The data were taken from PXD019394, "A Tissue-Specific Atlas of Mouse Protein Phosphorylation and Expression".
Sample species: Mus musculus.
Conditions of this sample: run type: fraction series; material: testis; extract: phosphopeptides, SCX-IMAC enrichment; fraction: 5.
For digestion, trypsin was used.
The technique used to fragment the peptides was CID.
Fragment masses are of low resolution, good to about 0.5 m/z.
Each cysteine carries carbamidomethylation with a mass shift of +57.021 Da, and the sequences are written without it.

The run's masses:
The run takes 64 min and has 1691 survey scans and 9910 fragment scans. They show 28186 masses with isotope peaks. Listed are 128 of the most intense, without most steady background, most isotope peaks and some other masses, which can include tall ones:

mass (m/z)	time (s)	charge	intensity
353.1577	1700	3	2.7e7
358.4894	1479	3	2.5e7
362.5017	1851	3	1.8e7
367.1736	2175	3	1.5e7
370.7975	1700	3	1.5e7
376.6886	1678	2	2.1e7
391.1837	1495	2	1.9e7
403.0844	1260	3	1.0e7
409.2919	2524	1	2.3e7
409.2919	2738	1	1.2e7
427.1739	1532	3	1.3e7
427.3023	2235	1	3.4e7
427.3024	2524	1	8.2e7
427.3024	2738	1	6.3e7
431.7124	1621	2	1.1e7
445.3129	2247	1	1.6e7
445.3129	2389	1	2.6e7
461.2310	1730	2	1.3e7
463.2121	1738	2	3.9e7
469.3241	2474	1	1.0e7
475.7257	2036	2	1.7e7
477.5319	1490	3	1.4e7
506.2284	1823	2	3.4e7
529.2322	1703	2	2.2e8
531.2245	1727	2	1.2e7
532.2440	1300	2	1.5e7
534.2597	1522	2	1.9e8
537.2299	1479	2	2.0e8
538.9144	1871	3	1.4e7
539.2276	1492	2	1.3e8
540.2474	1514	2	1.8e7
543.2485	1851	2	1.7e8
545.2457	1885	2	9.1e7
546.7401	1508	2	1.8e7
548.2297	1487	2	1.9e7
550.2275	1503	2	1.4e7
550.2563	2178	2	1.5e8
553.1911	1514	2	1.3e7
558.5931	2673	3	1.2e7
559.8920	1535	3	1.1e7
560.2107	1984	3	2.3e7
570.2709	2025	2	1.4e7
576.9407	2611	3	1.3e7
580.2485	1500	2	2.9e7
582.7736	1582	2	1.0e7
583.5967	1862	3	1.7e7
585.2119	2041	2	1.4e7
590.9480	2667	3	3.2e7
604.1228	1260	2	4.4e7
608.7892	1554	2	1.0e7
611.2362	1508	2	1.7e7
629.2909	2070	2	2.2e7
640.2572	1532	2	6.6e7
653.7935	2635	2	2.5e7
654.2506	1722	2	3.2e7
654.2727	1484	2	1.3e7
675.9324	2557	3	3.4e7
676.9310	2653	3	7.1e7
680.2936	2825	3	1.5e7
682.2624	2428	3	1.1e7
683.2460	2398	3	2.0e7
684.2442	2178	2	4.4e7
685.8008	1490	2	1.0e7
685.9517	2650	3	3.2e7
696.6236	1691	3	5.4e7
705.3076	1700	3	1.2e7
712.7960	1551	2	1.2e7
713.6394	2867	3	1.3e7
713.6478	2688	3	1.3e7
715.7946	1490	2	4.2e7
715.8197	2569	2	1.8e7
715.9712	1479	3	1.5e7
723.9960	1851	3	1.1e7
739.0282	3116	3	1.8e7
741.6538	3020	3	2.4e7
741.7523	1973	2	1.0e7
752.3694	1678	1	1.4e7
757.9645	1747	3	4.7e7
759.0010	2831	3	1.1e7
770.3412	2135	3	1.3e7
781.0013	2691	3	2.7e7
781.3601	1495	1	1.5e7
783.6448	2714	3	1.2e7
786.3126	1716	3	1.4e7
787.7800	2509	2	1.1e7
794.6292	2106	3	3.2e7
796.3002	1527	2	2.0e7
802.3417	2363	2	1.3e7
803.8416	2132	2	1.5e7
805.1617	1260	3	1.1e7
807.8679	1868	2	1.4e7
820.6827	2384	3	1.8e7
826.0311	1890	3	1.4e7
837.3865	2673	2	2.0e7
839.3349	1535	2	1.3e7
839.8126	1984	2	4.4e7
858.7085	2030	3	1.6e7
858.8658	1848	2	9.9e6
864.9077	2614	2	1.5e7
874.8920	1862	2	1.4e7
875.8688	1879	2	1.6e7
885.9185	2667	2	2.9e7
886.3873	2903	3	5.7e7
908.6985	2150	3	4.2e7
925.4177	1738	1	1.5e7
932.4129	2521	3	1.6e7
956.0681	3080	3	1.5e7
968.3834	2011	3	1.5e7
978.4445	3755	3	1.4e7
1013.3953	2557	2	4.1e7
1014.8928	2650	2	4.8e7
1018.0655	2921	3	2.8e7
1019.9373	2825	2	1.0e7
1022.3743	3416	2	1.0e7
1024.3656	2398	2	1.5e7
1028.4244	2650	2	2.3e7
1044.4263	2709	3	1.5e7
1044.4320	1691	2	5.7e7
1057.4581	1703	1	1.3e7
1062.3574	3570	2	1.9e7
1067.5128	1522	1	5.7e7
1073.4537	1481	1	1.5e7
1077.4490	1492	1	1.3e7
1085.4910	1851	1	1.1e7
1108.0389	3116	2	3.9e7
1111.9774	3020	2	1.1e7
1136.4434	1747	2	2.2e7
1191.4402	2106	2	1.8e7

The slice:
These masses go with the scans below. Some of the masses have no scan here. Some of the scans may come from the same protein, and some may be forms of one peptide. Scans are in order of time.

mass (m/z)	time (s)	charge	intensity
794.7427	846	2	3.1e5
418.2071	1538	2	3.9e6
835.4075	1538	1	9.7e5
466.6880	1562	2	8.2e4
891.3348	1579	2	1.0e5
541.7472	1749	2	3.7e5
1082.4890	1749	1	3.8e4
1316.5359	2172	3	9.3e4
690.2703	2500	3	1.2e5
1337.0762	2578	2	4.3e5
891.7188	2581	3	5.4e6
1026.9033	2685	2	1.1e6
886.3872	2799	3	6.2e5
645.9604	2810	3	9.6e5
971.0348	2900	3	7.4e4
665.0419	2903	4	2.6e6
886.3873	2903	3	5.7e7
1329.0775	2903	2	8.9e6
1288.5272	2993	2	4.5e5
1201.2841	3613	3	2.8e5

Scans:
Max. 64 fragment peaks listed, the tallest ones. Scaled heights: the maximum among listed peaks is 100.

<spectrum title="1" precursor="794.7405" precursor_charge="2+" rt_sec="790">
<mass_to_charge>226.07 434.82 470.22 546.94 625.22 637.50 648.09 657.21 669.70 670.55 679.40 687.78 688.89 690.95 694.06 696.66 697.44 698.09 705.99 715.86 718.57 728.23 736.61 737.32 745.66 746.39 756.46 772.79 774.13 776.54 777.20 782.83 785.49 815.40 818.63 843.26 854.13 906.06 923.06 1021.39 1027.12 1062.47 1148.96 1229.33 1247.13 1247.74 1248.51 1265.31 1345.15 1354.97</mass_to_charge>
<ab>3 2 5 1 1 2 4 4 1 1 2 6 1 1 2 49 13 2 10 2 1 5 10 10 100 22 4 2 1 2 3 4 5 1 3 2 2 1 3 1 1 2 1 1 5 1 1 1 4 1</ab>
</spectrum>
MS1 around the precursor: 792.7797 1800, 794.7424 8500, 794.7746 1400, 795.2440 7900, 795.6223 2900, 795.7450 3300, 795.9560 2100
Interpretation: no peptide assigned

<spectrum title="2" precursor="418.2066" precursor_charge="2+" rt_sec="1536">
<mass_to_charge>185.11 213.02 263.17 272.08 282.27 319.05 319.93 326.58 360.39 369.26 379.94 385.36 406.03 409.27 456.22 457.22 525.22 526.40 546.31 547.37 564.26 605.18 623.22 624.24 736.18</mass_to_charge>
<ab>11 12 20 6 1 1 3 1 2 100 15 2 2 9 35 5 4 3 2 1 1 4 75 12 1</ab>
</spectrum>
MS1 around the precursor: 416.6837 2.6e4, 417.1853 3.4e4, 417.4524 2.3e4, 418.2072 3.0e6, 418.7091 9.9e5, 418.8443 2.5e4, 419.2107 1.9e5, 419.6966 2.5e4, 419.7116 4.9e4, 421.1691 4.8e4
Interpretation: VIS(ph)PSPR
P(correct): 95%
Also possible: n/a
Fragment ions:
y2	272.08
y4	456.22
y5	623.22
b2	213.02
b3	379.94
y5-H3PO4	525.22
y5-H2O	605.18
y5-H3PO4 2+	263.17
y6-H3PO4 2+	319.93
b3-H3PO4	282.27
a2	185.11
parent-H3PO4 2+	369.26
parent-H2O 2+	409.27
y4 13C	457.22
y5 13C	624.24

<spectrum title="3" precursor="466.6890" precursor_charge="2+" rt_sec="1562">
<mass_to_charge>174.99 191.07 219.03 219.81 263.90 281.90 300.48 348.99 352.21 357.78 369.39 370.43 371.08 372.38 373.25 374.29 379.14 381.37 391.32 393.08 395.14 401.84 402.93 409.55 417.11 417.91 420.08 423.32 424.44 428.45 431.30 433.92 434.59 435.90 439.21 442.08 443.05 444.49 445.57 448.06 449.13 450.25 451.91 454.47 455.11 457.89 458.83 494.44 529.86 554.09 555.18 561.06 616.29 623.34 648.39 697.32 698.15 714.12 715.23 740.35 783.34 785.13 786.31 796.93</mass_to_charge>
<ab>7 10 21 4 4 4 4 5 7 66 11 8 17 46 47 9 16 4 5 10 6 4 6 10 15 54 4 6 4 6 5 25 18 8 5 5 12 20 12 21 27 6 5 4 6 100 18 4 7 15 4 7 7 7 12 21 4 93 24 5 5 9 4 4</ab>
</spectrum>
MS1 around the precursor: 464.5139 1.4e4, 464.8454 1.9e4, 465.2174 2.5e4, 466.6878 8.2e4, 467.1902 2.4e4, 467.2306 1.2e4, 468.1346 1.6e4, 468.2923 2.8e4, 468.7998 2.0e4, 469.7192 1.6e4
Interpretation: FACT(ph)PTR
P(correct): 98%
Also possible: n/a
Fragment ions:
y1	174.99
y3	373.25
y4	554.09
y5	714.12
y5 2+	357.78
y6	785.13
y6 2+	393.08
b2	219.03
b3	379.14
y5-H3PO4	616.29
a2	191.07
parent-H3PO4 2+	417.91
parent-H2O 2+	457.89
y3 13C	374.29
y4 13C	555.18
y5 13C	715.23
y6 13C	786.31

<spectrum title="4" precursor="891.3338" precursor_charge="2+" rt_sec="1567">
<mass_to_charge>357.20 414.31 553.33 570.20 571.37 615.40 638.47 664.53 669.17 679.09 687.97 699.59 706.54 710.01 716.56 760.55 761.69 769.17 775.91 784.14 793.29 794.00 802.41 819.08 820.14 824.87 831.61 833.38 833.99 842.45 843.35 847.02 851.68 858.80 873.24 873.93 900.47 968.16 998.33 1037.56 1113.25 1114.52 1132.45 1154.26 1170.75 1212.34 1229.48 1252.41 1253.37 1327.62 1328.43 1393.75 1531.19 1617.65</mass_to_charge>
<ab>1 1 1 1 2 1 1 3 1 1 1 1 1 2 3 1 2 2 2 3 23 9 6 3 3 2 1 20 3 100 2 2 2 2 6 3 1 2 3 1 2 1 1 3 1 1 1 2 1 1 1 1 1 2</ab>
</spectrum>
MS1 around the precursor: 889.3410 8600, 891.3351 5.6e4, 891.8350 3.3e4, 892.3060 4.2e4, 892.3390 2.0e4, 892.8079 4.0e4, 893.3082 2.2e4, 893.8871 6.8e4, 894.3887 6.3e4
Interpretation: GS(ph)ETDVDS(ph)DGGAVREK
P(correct): 75%
Also possible: GSET(ph)DVDS(ph)DGGAVREK - 20%
The peaks do not settle the modification site.
Fragment ions, taking the likeliest candidate:
y7	716.56
y9	998.33
y10	1113.25
y12 2+	664.53
b7	784.14
y11-H3PO4	1114.52
y12-H3PO4	1229.48
b4-H3PO4	357.20
b9-H3PO4	968.16
b13-H3PO4	1252.41
b15-H3PO4 2+	769.17
parent-H3PO4 2+	842.45
b13-H3PO4 13C	1253.37

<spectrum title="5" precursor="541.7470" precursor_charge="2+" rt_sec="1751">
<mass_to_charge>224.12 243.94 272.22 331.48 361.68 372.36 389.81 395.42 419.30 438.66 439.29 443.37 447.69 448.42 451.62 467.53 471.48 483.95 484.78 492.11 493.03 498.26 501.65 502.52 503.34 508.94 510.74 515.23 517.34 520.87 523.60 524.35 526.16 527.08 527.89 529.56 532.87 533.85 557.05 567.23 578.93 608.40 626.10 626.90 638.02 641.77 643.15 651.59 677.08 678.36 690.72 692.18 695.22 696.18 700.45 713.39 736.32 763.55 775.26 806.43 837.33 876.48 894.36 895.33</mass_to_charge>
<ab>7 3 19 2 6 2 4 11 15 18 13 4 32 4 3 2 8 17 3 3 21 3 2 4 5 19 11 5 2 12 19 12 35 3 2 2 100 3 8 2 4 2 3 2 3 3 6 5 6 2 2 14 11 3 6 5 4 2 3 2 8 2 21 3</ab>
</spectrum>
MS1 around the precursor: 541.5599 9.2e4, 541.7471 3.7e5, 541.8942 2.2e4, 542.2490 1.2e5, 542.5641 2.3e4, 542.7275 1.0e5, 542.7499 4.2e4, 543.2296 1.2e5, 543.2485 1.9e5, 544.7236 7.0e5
Interpretation: STGPTLSS(ph)PR
P(correct): 95%
Also possible: n/a
Fragment ions:
y2	272.22
y3	439.29
y4	526.16
y7	837.33
y7 2+	419.30
y8	894.36
y8 2+	447.69
y8-H2O 2+	438.66
b8-H3PO4	713.39
parent-H3PO4 2+	493.03
parent-H2O 2+	532.87
y4 13C	527.08
y8 13C	895.33

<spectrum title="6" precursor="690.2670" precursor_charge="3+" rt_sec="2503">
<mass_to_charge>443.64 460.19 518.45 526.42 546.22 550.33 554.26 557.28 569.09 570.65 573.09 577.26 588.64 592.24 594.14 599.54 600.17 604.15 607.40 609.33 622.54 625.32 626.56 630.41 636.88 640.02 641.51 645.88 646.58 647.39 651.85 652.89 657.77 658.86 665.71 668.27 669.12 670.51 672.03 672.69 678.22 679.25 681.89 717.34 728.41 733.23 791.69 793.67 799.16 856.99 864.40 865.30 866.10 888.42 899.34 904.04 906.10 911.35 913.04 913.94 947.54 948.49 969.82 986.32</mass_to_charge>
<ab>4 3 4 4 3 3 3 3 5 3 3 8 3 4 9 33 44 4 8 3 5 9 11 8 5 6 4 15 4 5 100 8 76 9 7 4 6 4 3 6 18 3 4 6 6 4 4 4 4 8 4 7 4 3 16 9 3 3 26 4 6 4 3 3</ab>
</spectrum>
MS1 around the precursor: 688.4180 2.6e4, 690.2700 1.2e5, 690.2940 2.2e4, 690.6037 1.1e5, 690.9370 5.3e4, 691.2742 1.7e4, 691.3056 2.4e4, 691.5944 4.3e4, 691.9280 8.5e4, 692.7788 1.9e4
Interpretation: SSS(ph)M(ox)SSIDLVS(ph)ASDDVHR
P(correct): 10%
Also possible: SSS(ph)M(ox)S(ph)SIDLVSASDDVHR - 10%; SSS(ph)M(ox)SS(ph)IDLVSASDDVHR - 10%; S(ph)SSM(ox)S(ph)SIDLVSASDDVHR - 10%
The peaks do not settle the modification site.
Fragment ions, taking the likeliest candidate:
y4	526.42
y6	728.41
b7-H3PO4	678.22
b17-H3PO4 2+ or y16-H3PO4 2+	899.34
parent-H3PO4 3+	657.77
b7-H3PO4 13C	679.25

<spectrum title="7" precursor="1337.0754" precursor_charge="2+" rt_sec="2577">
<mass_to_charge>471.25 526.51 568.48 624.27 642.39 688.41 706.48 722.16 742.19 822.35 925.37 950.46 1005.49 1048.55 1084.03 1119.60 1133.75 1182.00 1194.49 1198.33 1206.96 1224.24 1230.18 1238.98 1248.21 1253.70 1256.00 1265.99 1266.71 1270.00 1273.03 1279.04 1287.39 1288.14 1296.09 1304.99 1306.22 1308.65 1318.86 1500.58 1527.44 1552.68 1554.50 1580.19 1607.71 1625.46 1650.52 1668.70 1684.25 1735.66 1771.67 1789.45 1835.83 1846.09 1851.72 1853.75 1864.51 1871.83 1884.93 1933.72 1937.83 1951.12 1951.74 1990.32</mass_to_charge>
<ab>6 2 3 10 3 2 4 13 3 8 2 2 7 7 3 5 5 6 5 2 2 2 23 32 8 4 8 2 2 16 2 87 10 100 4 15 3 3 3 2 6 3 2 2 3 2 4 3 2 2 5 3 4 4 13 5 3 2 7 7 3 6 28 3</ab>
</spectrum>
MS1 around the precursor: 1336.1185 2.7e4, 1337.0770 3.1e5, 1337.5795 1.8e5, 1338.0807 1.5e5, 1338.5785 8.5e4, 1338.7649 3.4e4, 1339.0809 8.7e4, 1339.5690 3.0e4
Interpretation: SRS(ph)PVDSPVPASM(ox)FAPEPSS(ph)PGAAR
P(correct): 60%
Also possible: S(ph)RSPVDSPVPASM(ox)FAPEPSS(ph)PGAAR - 15%; SRSPVDS(ph)PVPASM(ox)FAPEPSS(ph)PGAAR - 10%
The peaks do not settle the modification site.
Fragment ions, taking the likeliest candidate:
y5	471.25
y8	822.35
y10	1048.55
y11	1119.60
y12	1266.71
y14	1500.58
y16	1668.70
y19	1951.74
b6	722.16
b9	1005.49
b17	1851.72
y10-H3PO4	950.46
y19-H3PO4	1853.75
y19-H2O	1933.72
b6-H3PO4	624.27
b15-H2O	1607.71
b19-H3PO4	1937.83
parent-H3PO4 2+	1288.14

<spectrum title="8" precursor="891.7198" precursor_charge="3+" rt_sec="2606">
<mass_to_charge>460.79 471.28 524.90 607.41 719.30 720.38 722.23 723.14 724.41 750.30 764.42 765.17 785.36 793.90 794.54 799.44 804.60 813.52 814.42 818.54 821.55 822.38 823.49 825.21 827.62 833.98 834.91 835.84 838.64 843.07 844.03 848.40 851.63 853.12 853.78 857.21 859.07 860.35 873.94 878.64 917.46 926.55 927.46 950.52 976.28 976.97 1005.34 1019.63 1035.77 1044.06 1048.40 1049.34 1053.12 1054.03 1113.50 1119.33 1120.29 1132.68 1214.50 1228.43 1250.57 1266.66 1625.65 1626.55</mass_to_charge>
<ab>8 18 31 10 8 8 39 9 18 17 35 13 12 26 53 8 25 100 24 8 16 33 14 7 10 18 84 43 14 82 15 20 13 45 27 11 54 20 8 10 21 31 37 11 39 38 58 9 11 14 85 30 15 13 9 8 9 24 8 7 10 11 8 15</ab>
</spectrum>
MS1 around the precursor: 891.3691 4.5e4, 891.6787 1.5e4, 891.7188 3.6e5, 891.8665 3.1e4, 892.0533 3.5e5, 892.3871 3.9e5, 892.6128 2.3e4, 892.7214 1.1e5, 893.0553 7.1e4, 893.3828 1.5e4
Interpretation: SRS(ph)PVDSPVPASM(ox)FAPEPSS(ph)PGAAR
P(correct): 60%
Also possible: SRS(ph)PVDSPVPASM(ox)FAPEPS(ph)SPGAAR - 15%; SRSPVDS(ph)PVPASM(ox)FAPEPSS(ph)PGAAR - 5%; S(ph)RSPVDSPVPASM(ox)FAPEPSS(ph)PGAAR - 5%
The peaks do not settle the modification site.
Fragment ions, taking the likeliest candidate:
y5	471.28
y8	822.38
y10	1048.40
y10 2+	524.90
y11	1119.33
y12	1266.66
y16 2+	834.91
y19 2+	976.28
b5	607.41
b6	722.23
b9	1005.34
b15	1625.65
b15 2+	813.52
b17 2+	926.55
b23 2+	1214.50
y8-H3PO4	724.41
y10-H3PO4	950.52
y19-H3PO4 2+	927.46
b15-H3PO4 2+	764.42
b17-H2O 2+	917.46
b20-H3PO4 2+	1053.12
parent-H3PO4 3+	859.07
b6 13C	723.14
y8 13C	823.49
y10 13C	1049.34

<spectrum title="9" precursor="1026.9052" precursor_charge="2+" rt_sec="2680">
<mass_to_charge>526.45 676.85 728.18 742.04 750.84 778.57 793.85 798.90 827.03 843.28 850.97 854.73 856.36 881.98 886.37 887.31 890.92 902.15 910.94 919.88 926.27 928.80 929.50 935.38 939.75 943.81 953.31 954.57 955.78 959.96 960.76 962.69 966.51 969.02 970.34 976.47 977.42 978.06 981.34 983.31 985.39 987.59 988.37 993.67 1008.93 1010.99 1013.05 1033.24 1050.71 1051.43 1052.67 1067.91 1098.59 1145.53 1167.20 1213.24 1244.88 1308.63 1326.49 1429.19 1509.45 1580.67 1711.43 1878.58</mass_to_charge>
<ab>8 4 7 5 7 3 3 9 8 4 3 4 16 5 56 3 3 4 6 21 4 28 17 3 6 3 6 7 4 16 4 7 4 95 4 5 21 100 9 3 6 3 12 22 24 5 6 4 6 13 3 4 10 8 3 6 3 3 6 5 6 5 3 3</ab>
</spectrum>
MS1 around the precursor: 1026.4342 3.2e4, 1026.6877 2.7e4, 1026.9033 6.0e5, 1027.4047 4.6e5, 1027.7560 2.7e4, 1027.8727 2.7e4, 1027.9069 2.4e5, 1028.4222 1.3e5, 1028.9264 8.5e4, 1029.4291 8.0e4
Interpretation: SSS(ph)MSS(ph)IDLVSASDDVHR
P(correct): 30%
Also possible: S(ph)SSMSS(ph)IDLVSASDDVHR - 20%; SS(ph)SMSS(ph)IDLVSASDDVHR - 15%; SSS(ph)MS(ph)SIDLVSASDDVHR - 10%
The peaks do not settle the modification site.
Fragment ions, taking the likeliest candidate:
y4	526.45
y6	728.18
y8	886.37
y9	985.39
y10	1098.59
y12	1326.49
y14	1580.67
y15 2+	856.36
y17 2+	983.31
b10	1167.20
y12-H2O	1308.63
b9-H3PO4	970.34
b14-H2O	1509.45
parent-H3PO4 2+	978.06
y8 13C	887.31

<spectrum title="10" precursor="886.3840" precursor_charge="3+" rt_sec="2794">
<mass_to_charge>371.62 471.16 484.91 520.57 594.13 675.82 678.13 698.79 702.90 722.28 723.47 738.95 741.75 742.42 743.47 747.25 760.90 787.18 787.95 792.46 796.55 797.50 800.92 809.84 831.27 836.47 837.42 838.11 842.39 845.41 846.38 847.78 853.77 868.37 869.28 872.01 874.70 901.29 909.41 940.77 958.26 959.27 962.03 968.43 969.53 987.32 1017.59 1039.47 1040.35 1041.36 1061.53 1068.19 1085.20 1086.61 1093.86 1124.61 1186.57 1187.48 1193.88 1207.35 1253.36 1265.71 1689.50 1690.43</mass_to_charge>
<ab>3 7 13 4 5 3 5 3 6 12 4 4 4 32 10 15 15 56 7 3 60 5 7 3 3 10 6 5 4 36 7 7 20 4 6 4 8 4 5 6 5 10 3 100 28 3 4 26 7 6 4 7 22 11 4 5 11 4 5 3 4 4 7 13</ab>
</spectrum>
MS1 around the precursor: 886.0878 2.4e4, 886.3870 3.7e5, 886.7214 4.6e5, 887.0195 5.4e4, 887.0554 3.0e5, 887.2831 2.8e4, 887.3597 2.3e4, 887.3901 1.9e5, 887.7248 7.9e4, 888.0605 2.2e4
Interpretation: SRS(ph)PVDS(ph)PVPASMFAPEPSSPGAAR
P(correct): 80%
Also possible: S(ph)RSPVDS(ph)PVPASMFAPEPSSPGAAR - 10%
The peaks do not settle the modification site.
Fragment ions, taking the likeliest candidate:
y5	471.16
y8	742.42
y8 2+	371.62
y10	968.43
y10 2+	484.91
y11	1039.47
y12	1186.57
y14 2+	702.90
y16 2+	787.18
b6	722.28
b11	1253.36
b14 2+	809.84
b15	1689.50
b15 2+	845.41
b9-H3PO4	987.32
b14-H3PO4 2+	760.90
b14-H2O 2+	800.92
b15-H3PO4 2+	796.55
b17-H3PO4 2+	909.41
y17 2+ or b15-H2O 2+	836.47
b20-H2O 2+ or b9	1085.20
parent-H3PO4 3+	853.77
b6 13C	723.47
y8 13C	743.47
y10 13C	969.53
y11 13C	1040.35
y12 13C	1187.48

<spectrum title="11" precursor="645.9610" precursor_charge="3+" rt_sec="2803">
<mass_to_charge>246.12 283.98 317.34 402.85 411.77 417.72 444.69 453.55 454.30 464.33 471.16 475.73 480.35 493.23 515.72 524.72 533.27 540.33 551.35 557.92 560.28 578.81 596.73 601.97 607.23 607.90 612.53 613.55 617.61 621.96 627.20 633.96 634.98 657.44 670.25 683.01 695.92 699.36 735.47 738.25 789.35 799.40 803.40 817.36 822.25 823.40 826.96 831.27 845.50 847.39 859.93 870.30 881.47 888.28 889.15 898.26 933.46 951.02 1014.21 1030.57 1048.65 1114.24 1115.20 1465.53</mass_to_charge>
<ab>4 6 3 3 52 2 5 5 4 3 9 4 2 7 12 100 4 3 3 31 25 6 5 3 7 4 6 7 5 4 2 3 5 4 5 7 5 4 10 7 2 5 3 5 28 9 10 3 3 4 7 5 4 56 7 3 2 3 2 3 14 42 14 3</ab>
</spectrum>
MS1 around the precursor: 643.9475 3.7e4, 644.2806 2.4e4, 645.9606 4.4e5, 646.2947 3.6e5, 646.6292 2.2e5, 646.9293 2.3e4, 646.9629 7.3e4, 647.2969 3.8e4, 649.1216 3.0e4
Interpretation: SPVPASMFAPEPSS(ph)PGAAR
P(correct): 75%
Also possible: SPVPASMFAPEPS(ph)SPGAAR - 25%
The peaks do not settle the modification site.
Fragment ions, taking the likeliest candidate:
y2	246.12
y5	471.16
y8	822.25
y8 2+	411.77
y10 2+	524.72
y11 2+	560.28
y12 2+	633.96
y13 2+	699.36
y16 2+	826.96
b3	283.98
b7	670.25
b8	817.36
b9	888.28
b9 2+	444.69
b10 2+	493.23
b11	1114.24
b11 2+	557.92
b14	1465.53
b18 2+	881.47
y6-H3PO4	540.33
y7-H3PO4	627.20
y10-H3PO4 2+	475.73
y10-H2O 2+	515.72
b9-H2O	870.30
y8 13C	823.40
b9 13C	889.15
b11 13C	1115.20

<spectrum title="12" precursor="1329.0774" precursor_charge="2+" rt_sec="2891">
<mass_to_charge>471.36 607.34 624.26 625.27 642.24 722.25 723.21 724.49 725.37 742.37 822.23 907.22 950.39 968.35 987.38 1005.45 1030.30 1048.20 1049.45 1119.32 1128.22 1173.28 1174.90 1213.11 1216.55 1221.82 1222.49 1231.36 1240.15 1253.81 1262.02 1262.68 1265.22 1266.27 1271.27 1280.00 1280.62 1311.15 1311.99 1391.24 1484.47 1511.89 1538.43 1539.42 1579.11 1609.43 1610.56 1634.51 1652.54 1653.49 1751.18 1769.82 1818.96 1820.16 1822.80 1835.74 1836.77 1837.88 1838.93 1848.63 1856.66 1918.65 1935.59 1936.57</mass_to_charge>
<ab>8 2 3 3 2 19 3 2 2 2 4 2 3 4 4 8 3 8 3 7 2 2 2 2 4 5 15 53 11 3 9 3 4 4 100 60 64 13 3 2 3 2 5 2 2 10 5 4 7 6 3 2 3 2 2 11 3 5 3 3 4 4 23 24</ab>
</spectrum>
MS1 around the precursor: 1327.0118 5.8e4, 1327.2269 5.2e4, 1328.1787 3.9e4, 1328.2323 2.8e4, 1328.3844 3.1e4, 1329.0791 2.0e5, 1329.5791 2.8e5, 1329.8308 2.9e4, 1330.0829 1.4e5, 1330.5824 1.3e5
Interpretation: SRS(ph)PVDSPVPASMFAPEPSS(ph)PGAAR
P(correct): 70%
Also possible: SRS(ph)PVDSPVPASMFAPEPS(ph)SPGAAR - 10%; S(ph)RSPVDSPVPASMFAPEPSS(ph)PGAAR - 10%
The peaks do not settle the modification site.
Fragment ions, taking the likeliest candidate:
y5	471.36
y8	822.23
y10	1048.20
y11	1119.32
y14	1484.47
y16	1652.54
y18	1848.63
y19	1935.59
y19 2+	968.35
b6	722.25
b9	1005.45
b11	1173.28
b15	1609.43
b17	1835.74
y10-H3PO4	950.39
y10-H2O	1030.30
y16-H2O	1634.51
y19-H3PO4	1837.88
y19-NH3	1918.65
b6-H3PO4	624.26
b9-H3PO4	907.22
b9-H2O	987.38
parent-H3PO4 2+	1280.00
b6 13C	723.21
b15 13C	1610.56
b17 13C	1836.77
y19-H3PO4 13C	1838.93
y19 13C	1936.57

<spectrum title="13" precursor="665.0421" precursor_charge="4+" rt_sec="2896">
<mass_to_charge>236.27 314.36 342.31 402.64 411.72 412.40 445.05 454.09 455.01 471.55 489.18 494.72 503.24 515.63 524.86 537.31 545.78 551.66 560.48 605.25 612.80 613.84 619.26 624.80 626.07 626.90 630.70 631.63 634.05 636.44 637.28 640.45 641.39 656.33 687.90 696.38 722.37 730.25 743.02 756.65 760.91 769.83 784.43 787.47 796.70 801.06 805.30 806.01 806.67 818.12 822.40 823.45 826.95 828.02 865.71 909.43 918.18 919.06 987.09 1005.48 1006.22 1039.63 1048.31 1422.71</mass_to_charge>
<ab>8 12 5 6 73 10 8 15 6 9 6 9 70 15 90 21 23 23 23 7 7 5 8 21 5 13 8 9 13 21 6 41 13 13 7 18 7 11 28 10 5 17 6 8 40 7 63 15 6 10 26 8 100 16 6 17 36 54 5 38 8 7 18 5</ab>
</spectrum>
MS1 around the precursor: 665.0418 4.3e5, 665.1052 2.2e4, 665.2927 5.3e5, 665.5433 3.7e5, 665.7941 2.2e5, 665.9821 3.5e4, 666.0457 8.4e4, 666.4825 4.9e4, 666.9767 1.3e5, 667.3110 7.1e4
Interpretation: SRS(ph)PVDSPVPASMFAPEPSS(ph)PGAAR
P(correct): 60%
Also possible: SRSPVDS(ph)PVPASMFAPEPSS(ph)PGAAR - 20%; SRS(ph)PVDSPVPASMFAPEPS(ph)SPGAAR - 5%; S(ph)RSPVDSPVPASMFAPEPSS(ph)PGAAR - 5%
The peaks do not settle the modification site.
Fragment ions, taking the likeliest candidate:
y5 2+	236.27
y8	822.40
y8 2+	411.72
y10	1048.31
y10 2+	524.86
y11 2+	560.48
y12 2+	634.05
y14 2+	743.02
y16 2+	826.95
b6	722.37
b9	1005.48
b12 2+	630.70
b13 2+	696.38
y7-H3PO4 2+	314.36
y12-H2O 2+	624.80
y16-H2O 2+	818.12
b14-H2O 2+	760.91
b15-H3PO4 2+	756.65
b17-H2O 2+	909.43
b18-H3PO4 2+	918.18
b9 2+ or b10-H3PO4 2+	503.24
b15 2+ or b16-H3PO4 2+	805.30
parent-H3PO4 4+	640.45
y8 13C	823.45

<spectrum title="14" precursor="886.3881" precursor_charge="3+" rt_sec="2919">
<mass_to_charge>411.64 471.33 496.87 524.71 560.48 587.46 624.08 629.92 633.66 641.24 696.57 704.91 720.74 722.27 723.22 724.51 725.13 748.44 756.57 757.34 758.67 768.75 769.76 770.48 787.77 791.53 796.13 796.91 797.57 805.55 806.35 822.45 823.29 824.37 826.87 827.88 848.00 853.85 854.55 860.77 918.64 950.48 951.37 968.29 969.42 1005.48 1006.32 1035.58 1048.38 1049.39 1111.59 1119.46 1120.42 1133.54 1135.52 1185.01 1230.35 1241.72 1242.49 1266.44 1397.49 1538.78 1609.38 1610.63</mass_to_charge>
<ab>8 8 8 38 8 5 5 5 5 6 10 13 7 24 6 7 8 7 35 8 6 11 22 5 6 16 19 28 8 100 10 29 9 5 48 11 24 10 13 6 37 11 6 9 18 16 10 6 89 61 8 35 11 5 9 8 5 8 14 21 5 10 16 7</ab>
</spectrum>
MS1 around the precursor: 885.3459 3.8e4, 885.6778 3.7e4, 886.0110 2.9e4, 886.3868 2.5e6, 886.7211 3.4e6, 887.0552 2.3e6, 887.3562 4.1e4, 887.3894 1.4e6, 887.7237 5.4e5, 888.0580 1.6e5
Interpretation: SRS(ph)PVDSPVPASMFAPEPSS(ph)PGAAR
P(correct): 70%
Also possible: SRS(ph)PVDSPVPASMFAPEPS(ph)SPGAAR - 10%; S(ph)RSPVDSPVPASMFAPEPSS(ph)PGAAR - 10%
The peaks do not settle the modification site.
Fragment ions, taking the likeliest candidate:
y5	471.33
y7	725.13
y8	822.45
y8 2+	411.64
y10	1048.38
y10 2+	524.71
y11	1119.46
y11 2+	560.48
y12	1266.44
y12 2+	633.66
y13	1397.49
y16 2+	826.87
y19 2+	968.29
b6	722.27
b9	1005.48
b11 2+	587.46
b13 2+	696.57
b14	1538.78
b15 2+	805.55
b17 2+	918.64
y8-H3PO4	724.51
y10-H3PO4	950.48
b14-H3PO4 2+	720.74
b15-H3PO4 2+	756.57
b21-H2O 2+	1133.54
b24 2+ or b12-H2O	1242.49
b6 13C	723.22
y8 13C	823.29
b9 13C	1006.32
y10 13C	1049.39
y11 13C	1120.42

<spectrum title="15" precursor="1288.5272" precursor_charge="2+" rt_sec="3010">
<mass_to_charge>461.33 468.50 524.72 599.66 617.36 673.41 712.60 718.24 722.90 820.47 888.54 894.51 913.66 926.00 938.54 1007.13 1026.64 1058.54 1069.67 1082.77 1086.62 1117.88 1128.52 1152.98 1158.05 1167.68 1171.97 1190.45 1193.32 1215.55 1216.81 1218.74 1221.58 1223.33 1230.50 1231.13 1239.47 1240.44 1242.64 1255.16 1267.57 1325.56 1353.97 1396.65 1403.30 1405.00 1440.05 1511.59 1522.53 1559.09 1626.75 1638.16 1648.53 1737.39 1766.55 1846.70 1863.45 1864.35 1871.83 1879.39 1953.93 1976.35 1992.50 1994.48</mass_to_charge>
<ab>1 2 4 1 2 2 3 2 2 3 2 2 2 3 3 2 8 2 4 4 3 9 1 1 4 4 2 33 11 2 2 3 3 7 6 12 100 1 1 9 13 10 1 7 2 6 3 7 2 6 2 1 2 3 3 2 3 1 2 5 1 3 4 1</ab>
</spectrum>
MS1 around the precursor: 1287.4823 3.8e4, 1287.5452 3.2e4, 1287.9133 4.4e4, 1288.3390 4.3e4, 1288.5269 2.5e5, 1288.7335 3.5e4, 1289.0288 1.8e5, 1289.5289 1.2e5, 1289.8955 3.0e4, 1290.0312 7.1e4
Interpretation: AGNS(ph)DS(ph)EEDDANERVDLILEPK
P(correct): 99%
Also possible: n/a
Fragment ions:
y11	1325.56
y12	1396.65
y13	1511.59
y17 2+	1026.64
y10-H2O	1193.32
y17-H3PO4	1953.93
b7-H3PO4	722.90
b16-H3PO4	1766.55
b17-H3PO4	1879.39
b18-H3PO4	1992.50
b20-H3PO4 2+	1117.88
parent-H3PO4 2+	1239.47

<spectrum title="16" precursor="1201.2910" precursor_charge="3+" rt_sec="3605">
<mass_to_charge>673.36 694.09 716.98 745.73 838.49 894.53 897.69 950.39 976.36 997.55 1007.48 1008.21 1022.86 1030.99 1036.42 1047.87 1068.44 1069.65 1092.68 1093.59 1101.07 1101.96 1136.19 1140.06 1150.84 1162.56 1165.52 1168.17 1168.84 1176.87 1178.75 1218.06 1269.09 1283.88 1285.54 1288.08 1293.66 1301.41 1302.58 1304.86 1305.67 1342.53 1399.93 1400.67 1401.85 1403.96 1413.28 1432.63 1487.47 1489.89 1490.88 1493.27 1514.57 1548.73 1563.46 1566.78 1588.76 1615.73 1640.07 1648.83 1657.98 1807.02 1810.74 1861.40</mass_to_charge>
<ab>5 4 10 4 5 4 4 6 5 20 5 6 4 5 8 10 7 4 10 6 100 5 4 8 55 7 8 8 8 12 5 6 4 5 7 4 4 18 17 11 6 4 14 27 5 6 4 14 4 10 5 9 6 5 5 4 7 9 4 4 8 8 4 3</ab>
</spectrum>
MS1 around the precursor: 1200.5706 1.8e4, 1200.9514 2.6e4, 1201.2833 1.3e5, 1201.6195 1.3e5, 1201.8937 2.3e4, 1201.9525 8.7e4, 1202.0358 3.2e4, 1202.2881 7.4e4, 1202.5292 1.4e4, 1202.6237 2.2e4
Interpretation: HASVPATFT(ph)PIVVPEPAMSVGPPVAAPEPVGFPVR as its M+1 isotope
P(correct): 40%
Also possible: HAS(ph)VPATFTPIVVPEPAMSVGPPVAAPEPVGFPVR as its M+1 isotope - 30%; HASVPAT(ph)FTPIVVPEPAMSVGPPVAAPEPVGFPVR as its M+1 isotope - 15%
The peaks do not settle the modification site.
Fragment ions, taking the likeliest candidate:
y9	997.55
y10	1068.44
y14	1432.63
y14 2+	716.98
y15	1489.89
y16	1588.76
y17 2+	838.49
y18	1807.02
y22 2+	1101.07
y23 2+	1150.84
b12	1301.41
b13	1400.67
b9-H3PO4	894.53
b14-H3PO4	1399.93
b21-H3PO4 2+	1036.42
b25-H3PO4 2+	1218.06
b31-H3PO4 2+	1493.27
b32-H3PO4 2+	1566.78
b32 2+ or b33-H3PO4 2+	1615.73
b12 13C	1302.58
b13 13C	1401.85
y15 13C	1490.88

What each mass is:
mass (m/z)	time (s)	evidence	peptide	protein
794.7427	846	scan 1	unassigned	-
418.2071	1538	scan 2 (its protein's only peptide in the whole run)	VIS(ph)PSPR	Lrrc49 (or a close relative) (rests on one peptide)
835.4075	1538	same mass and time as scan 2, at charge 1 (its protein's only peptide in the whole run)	VIS(ph)PSPR	Lrrc49 (or a close relative) (rests on one peptide)
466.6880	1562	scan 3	FACT(ph)PTR	a variant or close relative of Brwd1
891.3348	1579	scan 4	GS(ph)ETDVDS(ph)DGGAVREK (site uncertain)	Brwd1
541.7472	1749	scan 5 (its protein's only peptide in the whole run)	STGPTLSS(ph)PR	Uhrf1 (rests on one peptide)
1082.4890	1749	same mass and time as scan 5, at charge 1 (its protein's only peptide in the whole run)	STGPTLSS(ph)PR	Uhrf1 (rests on one peptide)
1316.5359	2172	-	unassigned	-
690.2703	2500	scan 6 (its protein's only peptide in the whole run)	SSS(ph)M(ox)SSIDLVS(ph)ASDDVHR (only a guess)	Cert1, if the peptide is right (rests on one peptide)
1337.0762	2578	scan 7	SRS(ph)PVDSPVPASM(ox)FAPEPSS(ph)PGAAR (site uncertain)	Gtpbp1
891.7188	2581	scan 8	SRS(ph)PVDSPVPASM(ox)FAPEPSS(ph)PGAAR (site uncertain)	Gtpbp1
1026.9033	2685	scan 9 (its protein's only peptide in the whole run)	SSS(ph)MSS(ph)IDLVSASDDVHR (only a guess)	Cert1, if the peptide is right (rests on one peptide)
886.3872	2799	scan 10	SRS(ph)PVDS(ph)PVPASMFAPEPSSPGAAR (site uncertain)	Gtpbp1
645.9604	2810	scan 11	SPVPASMFAPEPSS(ph)PGAAR (site uncertain)	Gtpbp1
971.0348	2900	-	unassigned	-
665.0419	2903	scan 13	SRS(ph)PVDSPVPASMFAPEPSS(ph)PGAAR (site uncertain)	Gtpbp1
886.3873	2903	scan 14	SRS(ph)PVDSPVPASMFAPEPSS(ph)PGAAR (site uncertain)	Gtpbp1
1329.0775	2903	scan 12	SRS(ph)PVDSPVPASMFAPEPSS(ph)PGAAR (site uncertain)	Gtpbp1
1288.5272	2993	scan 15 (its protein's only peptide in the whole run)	AGNS(ph)DS(ph)EEDDANERVDLILEPK	Washc2 (rests on one peptide)
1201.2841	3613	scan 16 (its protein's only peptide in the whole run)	HASVPATFT(ph)PIVVPEPAMSVGPPVAAPEPVGFPVR as its M+1 isotope (site uncertain)	Arhgef17 (rests on one peptide)

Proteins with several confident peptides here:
- Scans 3 and 4: 2 peptides of Bromodomain and WD repeat-containing protein 1 (Brwd1, Q921C3) or of its close relatives.
- Scans 7, 8, 10, 11, 12, 13 and 14: 2 peptides of GTP-binding protein 1 (Gtpbp1, O08582). These scans cover residues 6-30 of its 668 residues.